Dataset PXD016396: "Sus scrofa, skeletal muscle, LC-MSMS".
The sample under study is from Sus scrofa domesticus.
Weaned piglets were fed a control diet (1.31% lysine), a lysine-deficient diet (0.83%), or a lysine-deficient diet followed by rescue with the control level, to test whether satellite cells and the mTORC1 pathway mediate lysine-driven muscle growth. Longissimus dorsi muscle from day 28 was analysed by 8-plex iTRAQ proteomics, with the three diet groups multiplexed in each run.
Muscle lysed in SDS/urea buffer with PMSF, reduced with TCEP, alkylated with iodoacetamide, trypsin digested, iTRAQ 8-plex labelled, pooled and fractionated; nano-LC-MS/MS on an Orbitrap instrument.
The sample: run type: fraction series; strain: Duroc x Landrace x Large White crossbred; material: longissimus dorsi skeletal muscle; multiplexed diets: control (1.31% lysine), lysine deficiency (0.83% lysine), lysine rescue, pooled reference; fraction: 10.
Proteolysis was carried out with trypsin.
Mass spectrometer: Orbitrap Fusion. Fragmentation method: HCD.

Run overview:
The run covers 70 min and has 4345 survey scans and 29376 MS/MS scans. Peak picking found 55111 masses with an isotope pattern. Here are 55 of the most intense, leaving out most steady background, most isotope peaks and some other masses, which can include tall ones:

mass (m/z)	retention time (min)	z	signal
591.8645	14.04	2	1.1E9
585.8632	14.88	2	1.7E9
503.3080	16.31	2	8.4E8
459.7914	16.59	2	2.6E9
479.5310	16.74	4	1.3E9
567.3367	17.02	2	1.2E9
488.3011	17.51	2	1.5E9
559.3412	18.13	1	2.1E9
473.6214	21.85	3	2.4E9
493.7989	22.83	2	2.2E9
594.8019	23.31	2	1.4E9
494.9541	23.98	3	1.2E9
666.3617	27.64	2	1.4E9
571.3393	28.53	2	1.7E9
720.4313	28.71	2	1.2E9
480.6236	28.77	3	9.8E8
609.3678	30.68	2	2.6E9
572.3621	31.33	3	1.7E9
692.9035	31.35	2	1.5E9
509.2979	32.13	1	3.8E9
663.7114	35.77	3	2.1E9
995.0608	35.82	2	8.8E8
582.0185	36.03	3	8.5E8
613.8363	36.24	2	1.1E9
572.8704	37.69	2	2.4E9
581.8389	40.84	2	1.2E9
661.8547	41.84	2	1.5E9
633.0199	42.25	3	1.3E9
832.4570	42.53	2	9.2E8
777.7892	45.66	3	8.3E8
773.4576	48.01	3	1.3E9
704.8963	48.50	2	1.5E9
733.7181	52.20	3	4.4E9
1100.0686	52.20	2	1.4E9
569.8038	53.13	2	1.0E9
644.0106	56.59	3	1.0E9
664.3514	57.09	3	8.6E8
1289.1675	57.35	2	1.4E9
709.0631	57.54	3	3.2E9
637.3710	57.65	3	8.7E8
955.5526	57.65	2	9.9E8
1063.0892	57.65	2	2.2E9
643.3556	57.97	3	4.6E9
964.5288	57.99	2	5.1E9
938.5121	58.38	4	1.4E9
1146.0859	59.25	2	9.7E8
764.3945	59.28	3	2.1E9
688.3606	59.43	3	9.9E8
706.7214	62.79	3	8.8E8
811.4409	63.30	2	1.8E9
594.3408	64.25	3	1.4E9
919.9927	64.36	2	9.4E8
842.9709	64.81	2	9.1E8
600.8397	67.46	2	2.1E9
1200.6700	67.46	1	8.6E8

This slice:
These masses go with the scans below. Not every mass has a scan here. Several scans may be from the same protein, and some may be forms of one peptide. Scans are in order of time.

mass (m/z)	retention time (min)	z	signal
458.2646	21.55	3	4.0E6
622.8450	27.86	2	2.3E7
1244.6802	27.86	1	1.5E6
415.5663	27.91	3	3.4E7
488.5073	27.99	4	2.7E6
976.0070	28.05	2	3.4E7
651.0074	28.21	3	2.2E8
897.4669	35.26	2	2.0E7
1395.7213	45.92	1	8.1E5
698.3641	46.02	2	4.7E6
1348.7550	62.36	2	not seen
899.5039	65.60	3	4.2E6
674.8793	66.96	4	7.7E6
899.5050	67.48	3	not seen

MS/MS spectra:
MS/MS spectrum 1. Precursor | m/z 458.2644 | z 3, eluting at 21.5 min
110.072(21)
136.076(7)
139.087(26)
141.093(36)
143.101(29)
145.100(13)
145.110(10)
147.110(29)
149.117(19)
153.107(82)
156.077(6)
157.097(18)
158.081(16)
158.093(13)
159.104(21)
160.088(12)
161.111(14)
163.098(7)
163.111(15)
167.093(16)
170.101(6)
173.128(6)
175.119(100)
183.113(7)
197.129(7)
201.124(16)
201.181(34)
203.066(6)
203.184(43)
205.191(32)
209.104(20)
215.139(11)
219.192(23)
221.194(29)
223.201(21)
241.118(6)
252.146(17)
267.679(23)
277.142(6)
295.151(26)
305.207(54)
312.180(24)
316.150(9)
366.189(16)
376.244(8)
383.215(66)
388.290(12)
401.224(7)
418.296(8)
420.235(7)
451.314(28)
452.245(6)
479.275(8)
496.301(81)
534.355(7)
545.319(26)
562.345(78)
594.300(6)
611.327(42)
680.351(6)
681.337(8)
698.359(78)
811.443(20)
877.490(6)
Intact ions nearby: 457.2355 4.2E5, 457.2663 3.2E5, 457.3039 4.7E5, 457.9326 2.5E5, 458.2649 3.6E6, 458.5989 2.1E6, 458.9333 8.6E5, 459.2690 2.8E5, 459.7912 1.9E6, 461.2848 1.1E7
First choice: (+304.21)-KELSDIAHR
Confidence: 0.55
Not ruled out: K(+304.21)ELSDIAHR [0.45]
Fragment matches, assuming the first: 110.072 imm(H); 158.093 y1-NH3; 173.128 LS-CO internal; 175.119 y1; 183.113 LS-H2O internal; 201.124 LS internal; 203.066 SD internal; 209.104 AH internal; 295.151 y2-NH3; 312.180 y2; 316.150 LSD internal; 366.189 y3-NH3; 383.215 y3; 479.275 y4-NH3; 496.301 y4; 534.355 a2; 545.319 b2-NH3; 562.345 b2; 594.300 y5-NH3; 611.327 y5; 680.351 y6-H2O; 681.337 y6-NH3; 698.359 y6; 811.443 y7; 877.490 b5

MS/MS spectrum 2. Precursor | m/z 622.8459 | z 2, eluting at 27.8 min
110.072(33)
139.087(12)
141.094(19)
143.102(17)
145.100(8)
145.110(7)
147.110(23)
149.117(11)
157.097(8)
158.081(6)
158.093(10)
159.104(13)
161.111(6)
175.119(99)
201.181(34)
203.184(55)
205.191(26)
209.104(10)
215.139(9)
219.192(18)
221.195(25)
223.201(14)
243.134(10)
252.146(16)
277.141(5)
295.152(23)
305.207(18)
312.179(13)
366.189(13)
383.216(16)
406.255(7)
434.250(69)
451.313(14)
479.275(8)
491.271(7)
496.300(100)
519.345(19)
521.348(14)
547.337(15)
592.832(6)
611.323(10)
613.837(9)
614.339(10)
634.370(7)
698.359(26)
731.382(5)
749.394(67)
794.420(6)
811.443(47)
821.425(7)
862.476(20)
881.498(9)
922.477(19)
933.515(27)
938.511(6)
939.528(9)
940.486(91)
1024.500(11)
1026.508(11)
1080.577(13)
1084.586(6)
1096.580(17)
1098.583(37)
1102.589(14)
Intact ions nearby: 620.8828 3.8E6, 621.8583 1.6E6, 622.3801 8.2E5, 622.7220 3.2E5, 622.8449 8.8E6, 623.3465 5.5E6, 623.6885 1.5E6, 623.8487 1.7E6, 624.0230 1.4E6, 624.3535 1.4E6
First choice: (+304.21)-ELSDIAHR
Confidence: 0.99
Fragment matches: 110.072 imm(H); 158.093 y1-NH3; 175.119 y1; 209.104 AH internal; 295.152 y2-NH3; 312.179 y2; 366.189 y3-NH3; 383.216 y3; 406.255 a1; 434.250 b1; 479.275 y4-NH3; 496.300 y4; 519.345 a2; 547.337 b2; 611.323 y5; 613.837 prec-H2O++; 614.339 prec-NH3++; 634.370 b3; 698.359 y6; 731.382 b4-H2O; 749.394 b4; 794.420 y7-NH3; 811.443 y7; 862.476 b5; 933.515 b6

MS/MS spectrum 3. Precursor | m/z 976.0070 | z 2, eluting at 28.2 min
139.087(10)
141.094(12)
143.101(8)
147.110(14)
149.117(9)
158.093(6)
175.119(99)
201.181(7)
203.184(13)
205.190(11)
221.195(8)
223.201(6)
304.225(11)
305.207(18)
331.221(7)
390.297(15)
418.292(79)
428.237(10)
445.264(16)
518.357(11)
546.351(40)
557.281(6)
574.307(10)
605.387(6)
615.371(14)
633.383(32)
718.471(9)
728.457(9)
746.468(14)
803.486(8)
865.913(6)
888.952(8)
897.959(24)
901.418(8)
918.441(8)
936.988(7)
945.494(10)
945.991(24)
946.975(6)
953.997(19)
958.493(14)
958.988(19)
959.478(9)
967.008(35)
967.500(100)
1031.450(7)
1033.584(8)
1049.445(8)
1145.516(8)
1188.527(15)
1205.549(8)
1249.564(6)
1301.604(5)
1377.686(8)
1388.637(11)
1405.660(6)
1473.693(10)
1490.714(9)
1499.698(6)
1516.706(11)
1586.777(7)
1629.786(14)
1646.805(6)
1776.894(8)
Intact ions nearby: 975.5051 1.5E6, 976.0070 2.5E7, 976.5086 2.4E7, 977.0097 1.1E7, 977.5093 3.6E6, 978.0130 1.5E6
First choice: (+304.21)-LQSIGTENTEENRR
Confidence: 0.99
Fragment matches: 158.093 y1-NH3; 175.119 y1; 331.221 y2; 390.297 a1; 418.292 b1; 428.237 y3-NH3; 445.264 y3; 518.357 a2; 546.351 b2; 557.281 y4-NH3; 574.307 y4; 605.387 a3; 615.371 b3-H2O; 633.383 b3; 718.471 a4; 728.457 b4-H2O; 746.468 b4; 803.486 b5; 888.952 b13++; 901.418 y7-NH3; 918.441 y7; 967.008 prec-H2O++; 967.500 prec-NH3++; 1033.584 b7; 1188.527 y10-NH3; 1205.549 y10; 1301.604 y11-NH3; 1388.637 y12-NH3; 1405.660 y12; 1516.706 y13-NH3; 1776.894 b13

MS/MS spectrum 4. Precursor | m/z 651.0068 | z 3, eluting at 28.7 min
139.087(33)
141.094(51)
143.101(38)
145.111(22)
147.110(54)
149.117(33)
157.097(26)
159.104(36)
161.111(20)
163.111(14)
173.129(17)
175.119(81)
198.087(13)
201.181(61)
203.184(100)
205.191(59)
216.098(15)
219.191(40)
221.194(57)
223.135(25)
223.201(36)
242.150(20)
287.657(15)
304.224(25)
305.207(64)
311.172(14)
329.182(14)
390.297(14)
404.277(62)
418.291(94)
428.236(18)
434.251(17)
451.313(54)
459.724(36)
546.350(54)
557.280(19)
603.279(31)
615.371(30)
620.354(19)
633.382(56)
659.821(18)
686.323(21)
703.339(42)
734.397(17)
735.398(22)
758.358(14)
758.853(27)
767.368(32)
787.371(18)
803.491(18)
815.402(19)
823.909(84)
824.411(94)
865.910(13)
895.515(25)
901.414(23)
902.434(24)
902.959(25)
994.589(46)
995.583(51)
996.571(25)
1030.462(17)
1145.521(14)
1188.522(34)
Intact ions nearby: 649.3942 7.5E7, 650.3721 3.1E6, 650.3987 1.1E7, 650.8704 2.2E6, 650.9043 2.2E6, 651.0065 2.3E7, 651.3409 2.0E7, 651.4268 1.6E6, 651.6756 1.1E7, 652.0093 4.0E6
The same neutral mass as scan 3, at another charge and at about the same time. Recurring here: that scan's b1, b2, b3, b5 and y1.
First choice: (+304.21)-LQSIGTENTEENRR
Confidence: 0.99
Fragment matches: 175.119 y1; 223.135 y3++; 287.657 y4++; 311.172 QSI-H2O internal; 329.182 QSI internal; 390.297 a1; 418.291 b1; 428.236 y3-NH3; 459.724 y7++; 546.350 b2; 557.280 y4-NH3; 603.279 y10++; 615.371 b3-H2O; 633.382 b3; 659.821 y11++; 686.323 y5-NH3; 703.339 y5; 758.358 y13-H2O++; 758.853 y13-NH3++; 767.368 y13++; 787.371 y6-NH3; 803.491 b5; 901.414 y7-NH3; 1030.462 y8-NH3; 1188.522 y10-NH3

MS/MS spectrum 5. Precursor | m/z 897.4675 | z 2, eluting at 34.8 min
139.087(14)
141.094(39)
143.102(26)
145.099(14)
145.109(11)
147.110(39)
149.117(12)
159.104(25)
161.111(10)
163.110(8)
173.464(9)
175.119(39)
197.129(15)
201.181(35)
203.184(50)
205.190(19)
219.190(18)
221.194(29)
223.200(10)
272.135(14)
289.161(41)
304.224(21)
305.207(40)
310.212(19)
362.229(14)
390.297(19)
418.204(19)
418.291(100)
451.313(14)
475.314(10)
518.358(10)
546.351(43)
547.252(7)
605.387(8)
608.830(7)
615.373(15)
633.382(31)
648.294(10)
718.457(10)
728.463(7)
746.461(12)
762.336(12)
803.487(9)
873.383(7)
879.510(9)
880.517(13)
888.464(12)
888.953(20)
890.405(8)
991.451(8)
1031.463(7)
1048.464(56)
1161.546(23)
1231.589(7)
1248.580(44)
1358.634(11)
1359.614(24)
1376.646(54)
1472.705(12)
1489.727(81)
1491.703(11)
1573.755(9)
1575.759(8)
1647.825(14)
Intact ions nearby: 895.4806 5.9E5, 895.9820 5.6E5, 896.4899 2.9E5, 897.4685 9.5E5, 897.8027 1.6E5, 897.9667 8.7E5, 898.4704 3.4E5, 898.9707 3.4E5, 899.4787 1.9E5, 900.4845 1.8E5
First choice: (+304.21)-LQSIGVEN(+0.98)TEENR
Confidence: 0.25
Not ruled out: (+304.21)-LSQIGVEN(+0.98)TEENR [0.20]
Fragment matches, assuming the first: 175.119 y1; 272.135 y2-NH3; 289.161 y2; 390.297 a1; 418.204 y3; 418.291 b1; 518.358 a2; 546.351 b2; 547.252 y4; 605.387 a3; 615.373 b3-H2O; 633.382 b3; 648.294 y5; 728.463 b4-H2O; 746.461 b4; 803.487 b5; 888.464 prec-H2O++; 888.953 prec-NH3++; 991.451 y8; 1048.464 y9; 1161.546 y10; 1248.580 y11; 1358.634 y12-H2O; 1359.614 y12-NH3; 1376.646 y12

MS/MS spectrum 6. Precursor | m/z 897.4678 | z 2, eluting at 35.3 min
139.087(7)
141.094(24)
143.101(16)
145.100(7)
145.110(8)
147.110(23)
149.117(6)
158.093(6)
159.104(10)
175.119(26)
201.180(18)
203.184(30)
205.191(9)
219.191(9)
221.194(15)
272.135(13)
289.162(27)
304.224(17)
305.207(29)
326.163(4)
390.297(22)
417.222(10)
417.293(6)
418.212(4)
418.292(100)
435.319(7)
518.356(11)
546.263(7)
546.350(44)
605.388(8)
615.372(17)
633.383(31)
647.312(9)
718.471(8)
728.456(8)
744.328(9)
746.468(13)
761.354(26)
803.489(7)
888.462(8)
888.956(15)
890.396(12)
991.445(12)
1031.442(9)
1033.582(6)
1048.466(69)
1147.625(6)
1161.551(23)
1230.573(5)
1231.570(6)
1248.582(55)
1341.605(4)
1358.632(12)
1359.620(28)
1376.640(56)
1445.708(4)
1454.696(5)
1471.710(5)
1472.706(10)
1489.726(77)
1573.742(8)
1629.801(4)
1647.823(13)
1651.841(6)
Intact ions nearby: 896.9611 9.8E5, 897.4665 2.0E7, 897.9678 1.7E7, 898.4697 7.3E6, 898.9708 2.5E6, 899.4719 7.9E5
First choice: (+304.21)-LSQIGVEN(+0.98)TEENR
Confidence: 0.55
Not ruled out: (+304.21)-LQSIGVEN(+0.98)TEENR [0.20]
Fragment matches, assuming the first: 158.093 y1-NH3; 175.119 y1; 272.135 y2-NH3; 289.162 y2; 390.297 a1; 418.212 y3; 418.292 b1; 605.388 a3; 615.372 b3-H2O; 633.383 b3; 728.456 b4-H2O; 746.468 b4; 803.489 b5; 888.462 prec-H2O++; 888.956 prec-NH3++; 991.445 y8; 1031.442 y9-NH3; 1048.466 y9; 1161.551 y10; 1358.632 y12-H2O; 1359.620 y12-NH3; 1376.640 y12

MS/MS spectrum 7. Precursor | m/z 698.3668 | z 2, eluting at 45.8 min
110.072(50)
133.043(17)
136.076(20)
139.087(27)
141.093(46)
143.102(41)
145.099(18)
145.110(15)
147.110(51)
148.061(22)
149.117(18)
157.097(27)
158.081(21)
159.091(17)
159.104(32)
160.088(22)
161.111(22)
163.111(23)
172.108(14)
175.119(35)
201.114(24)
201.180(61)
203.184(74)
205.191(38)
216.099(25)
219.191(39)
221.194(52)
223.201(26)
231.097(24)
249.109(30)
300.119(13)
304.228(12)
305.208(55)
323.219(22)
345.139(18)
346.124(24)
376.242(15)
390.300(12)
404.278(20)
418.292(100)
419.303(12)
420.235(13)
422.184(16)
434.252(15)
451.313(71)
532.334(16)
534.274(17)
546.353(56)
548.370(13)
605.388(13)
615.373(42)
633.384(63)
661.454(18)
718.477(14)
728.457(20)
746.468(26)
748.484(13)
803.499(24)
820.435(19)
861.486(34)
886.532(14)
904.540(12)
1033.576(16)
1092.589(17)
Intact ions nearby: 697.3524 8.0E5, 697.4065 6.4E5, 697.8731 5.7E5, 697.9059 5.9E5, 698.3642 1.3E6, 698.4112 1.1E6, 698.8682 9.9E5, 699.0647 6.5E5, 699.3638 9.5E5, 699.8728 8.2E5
Compared with scan 4, the neutral mass is about 555.28 Da lighter. The peaks in common include scan 4's b1, b2, b3 and b5. Moved by the same mass: scan 4's y5 to 148.061 (y1 here).
First choice: (+304.21)-LQSIGTENTE
Confidence: 0.99
Fragment matches: 148.061 y1; 231.097 y2-H2O; 249.109 y2; 345.139 y3-H2O; 346.124 y3-NH3; 390.300 a1; 418.292 b1; 546.353 b2; 605.388 a3; 615.373 b3-H2O; 633.384 b3; 718.477 a4; 728.457 b4-H2O; 746.468 b4; 803.499 b5; 886.532 b6-H2O; 904.540 b6; 1033.576 b7

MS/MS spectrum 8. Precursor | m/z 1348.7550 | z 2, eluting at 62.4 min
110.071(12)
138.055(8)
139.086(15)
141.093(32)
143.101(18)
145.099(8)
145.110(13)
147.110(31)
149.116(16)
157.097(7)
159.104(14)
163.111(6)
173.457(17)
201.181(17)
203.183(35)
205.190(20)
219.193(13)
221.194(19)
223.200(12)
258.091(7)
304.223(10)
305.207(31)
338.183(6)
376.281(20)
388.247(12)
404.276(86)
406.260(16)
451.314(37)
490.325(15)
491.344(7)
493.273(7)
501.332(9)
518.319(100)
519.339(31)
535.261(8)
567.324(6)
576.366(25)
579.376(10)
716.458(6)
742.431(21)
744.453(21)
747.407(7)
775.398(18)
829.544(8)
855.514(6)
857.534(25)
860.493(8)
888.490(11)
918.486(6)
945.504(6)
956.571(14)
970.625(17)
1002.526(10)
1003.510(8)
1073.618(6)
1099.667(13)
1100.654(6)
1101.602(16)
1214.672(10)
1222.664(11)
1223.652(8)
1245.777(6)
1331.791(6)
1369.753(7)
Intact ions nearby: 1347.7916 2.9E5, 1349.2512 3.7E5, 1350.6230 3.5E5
First choice: (+304.21)-VNPC(+57.02)IGGVILFHETLYQK(+304.21)
Confidence: 0.99
Fragment matches: 110.071 imm(H); 305.207 intact tag; 376.281 a1; 404.276 b1; 451.314 y1; 490.325 a2; 518.319 b2; 579.376 y2; 742.431 y3; 747.407 a4; 775.398 b4; 855.514 y4; 860.493 a5; 888.490 b5; 945.504 b6; 956.571 y5; 1002.526 b7; 1101.602 b8; 1214.672 b9; 1222.664 y7; 1369.753 y8

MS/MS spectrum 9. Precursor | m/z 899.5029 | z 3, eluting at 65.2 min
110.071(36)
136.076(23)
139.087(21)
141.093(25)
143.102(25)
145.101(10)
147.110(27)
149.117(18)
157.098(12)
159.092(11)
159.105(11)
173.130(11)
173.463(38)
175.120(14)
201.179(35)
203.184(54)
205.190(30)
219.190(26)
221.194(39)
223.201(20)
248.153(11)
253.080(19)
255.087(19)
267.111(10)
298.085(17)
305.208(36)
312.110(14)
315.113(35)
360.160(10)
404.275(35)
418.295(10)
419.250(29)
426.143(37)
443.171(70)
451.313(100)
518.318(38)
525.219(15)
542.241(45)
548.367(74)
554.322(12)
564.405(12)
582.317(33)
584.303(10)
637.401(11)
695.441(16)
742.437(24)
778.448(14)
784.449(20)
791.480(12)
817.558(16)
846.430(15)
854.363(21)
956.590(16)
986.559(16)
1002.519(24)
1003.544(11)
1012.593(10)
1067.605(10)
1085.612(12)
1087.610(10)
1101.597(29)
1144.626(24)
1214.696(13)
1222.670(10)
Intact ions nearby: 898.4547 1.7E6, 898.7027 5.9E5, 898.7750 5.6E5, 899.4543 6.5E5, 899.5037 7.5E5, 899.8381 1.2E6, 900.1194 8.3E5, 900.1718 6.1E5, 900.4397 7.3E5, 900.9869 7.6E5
The same neutral mass as scan 8, at another charge, but 3 min later. Recurring here: that scan's b2, b7, b8, b9, y1, y3, y5 and y7.
First choice: (+304.21)-VNPC(+57.02)IGGVILFHETLYQK(+304.21)
Confidence: 0.99
Fragment matches: 110.071 imm(H); 136.076 imm(Y); 404.275 b1; 451.313 y1; 518.318 b2; 742.437 y3; 956.590 y5; 1002.519 b7; 1067.605 y6-H2O; 1085.612 y6; 1101.597 b8; 1214.696 b9; 1222.670 y7

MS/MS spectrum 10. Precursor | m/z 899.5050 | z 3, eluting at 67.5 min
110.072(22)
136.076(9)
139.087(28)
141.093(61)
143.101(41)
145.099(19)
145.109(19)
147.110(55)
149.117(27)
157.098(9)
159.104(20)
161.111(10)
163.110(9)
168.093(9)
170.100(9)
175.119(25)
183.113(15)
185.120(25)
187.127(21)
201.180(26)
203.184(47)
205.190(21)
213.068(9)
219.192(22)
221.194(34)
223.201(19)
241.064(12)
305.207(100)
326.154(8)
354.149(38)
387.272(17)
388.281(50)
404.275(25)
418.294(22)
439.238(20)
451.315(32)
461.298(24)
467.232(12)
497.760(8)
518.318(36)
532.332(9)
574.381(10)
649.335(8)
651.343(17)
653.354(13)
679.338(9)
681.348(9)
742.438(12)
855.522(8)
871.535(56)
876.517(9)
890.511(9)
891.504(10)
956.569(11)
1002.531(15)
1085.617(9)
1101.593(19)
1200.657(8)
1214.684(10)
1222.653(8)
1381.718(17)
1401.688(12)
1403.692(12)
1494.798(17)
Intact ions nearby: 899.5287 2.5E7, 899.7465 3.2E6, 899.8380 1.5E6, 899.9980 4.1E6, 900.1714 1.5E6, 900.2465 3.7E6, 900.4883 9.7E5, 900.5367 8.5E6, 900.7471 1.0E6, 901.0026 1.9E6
The same neutral mass as scan 8, at another charge, but 5 min later. The peaks in common include that scan's b7, b8, b9, y1, y3, y4, y5 and y7.
First choice: (+304.21)-VNPC(+57.02)IGGVILFHETLYQK(+304.21)
Confidence: 0.99
Fragment matches: 110.072 imm(H); 136.076 imm(Y); 404.275 b1; 451.315 y1; 518.318 b2; 742.438 y3; 855.522 y4; 876.517 y12++; 956.569 y5; 1002.531 b7; 1085.617 y6; 1101.593 b8; 1214.684 b9; 1222.653 y7

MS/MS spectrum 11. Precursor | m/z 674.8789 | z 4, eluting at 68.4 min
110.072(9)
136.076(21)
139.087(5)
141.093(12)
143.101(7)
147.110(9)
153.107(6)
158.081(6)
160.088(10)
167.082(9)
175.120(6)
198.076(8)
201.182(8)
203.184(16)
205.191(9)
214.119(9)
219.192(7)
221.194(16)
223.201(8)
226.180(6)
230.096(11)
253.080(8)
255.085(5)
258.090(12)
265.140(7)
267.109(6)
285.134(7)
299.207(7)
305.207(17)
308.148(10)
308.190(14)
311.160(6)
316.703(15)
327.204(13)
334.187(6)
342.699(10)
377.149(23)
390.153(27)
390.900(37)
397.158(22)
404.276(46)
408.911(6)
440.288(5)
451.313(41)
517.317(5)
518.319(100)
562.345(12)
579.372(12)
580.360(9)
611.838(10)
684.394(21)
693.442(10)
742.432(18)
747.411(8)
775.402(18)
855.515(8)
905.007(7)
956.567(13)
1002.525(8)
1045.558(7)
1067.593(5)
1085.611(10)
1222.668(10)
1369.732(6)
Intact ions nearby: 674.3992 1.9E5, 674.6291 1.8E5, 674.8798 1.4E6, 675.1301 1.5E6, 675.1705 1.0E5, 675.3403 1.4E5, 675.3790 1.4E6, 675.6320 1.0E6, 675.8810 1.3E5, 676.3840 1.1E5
The same neutral mass as scan 9, in a different charge state, but 3 min later. The peaks in common include that scan's b1, b2, b7, y1, y3, y6 and y7.
First choice: (+304.21)-VNPC(+57.02)IGGVILFHETLYQK(+304.21)
Confidence: 0.99
Fragment matches: 110.072 imm(H); 136.076 imm(Y); 214.119 GGV internal; 230.096 PC(+57.02)-CO internal; 258.090 PC(+57.02) internal; 267.109 HE internal; 285.134 FH internal; 404.276 b1; 451.313 y1; 518.319 b2; 562.345 y2-NH3; 579.372 y2; 611.838 y7++; 742.432 y3; 747.411 a4; 775.402 b4; 855.515 y4; 905.007 y13++; 956.567 y5; 1002.525 b7; 1067.593 y6-H2O; 1085.611 y6; 1222.668 y7; 1369.732 y8

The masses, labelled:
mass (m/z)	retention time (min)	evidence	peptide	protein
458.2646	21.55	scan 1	(+304.21)-KELSDIAHR (site uncertain)	ALDOA
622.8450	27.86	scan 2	(+304.21)-ELSDIAHR	ALDOA
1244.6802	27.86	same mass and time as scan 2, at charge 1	(+304.21)-ELSDIAHR	ALDOA
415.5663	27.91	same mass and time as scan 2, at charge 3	(+304.21)-ELSDIAHR	ALDOA
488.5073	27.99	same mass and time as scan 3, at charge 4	(+304.21)-LQSIGTENTEENRR	ALDOA
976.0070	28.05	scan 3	(+304.21)-LQSIGTENTEENRR	ALDOA
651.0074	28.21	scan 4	(+304.21)-LQSIGTENTEENRR	ALDOA
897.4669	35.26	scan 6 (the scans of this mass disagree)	(+304.21)-LSQIGVEN(+0.98)TEENR (uncertain)	a variant or close relative of ALDOA, if the peptide is right
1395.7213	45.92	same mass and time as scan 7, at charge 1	(+304.21)-LQSIGTENTE	ALDOA
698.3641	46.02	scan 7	(+304.21)-LQSIGTENTE	ALDOA
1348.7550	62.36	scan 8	(+304.21)-VNPC(+57.02)IGGVILFHETLYQK(+304.21)	ALDOA
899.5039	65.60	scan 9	(+304.21)-VNPC(+57.02)IGGVILFHETLYQK(+304.21)	ALDOA
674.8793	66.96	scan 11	(+304.21)-VNPC(+57.02)IGGVILFHETLYQK(+304.21)	ALDOA
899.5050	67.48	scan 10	(+304.21)-VNPC(+57.02)IGGVILFHETLYQK(+304.21)	ALDOA

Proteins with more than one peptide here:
- Scans 1, 2, 3, 4, 7, 8, 9, 10 and 11: 5 peptides of Fructose-bisphosphate aldolase (ALDOA, A0A8D1HN75). These scans cover residues 186-194, 216-229 and 242-259 of its 536 residues. Scan 6 may belong here too.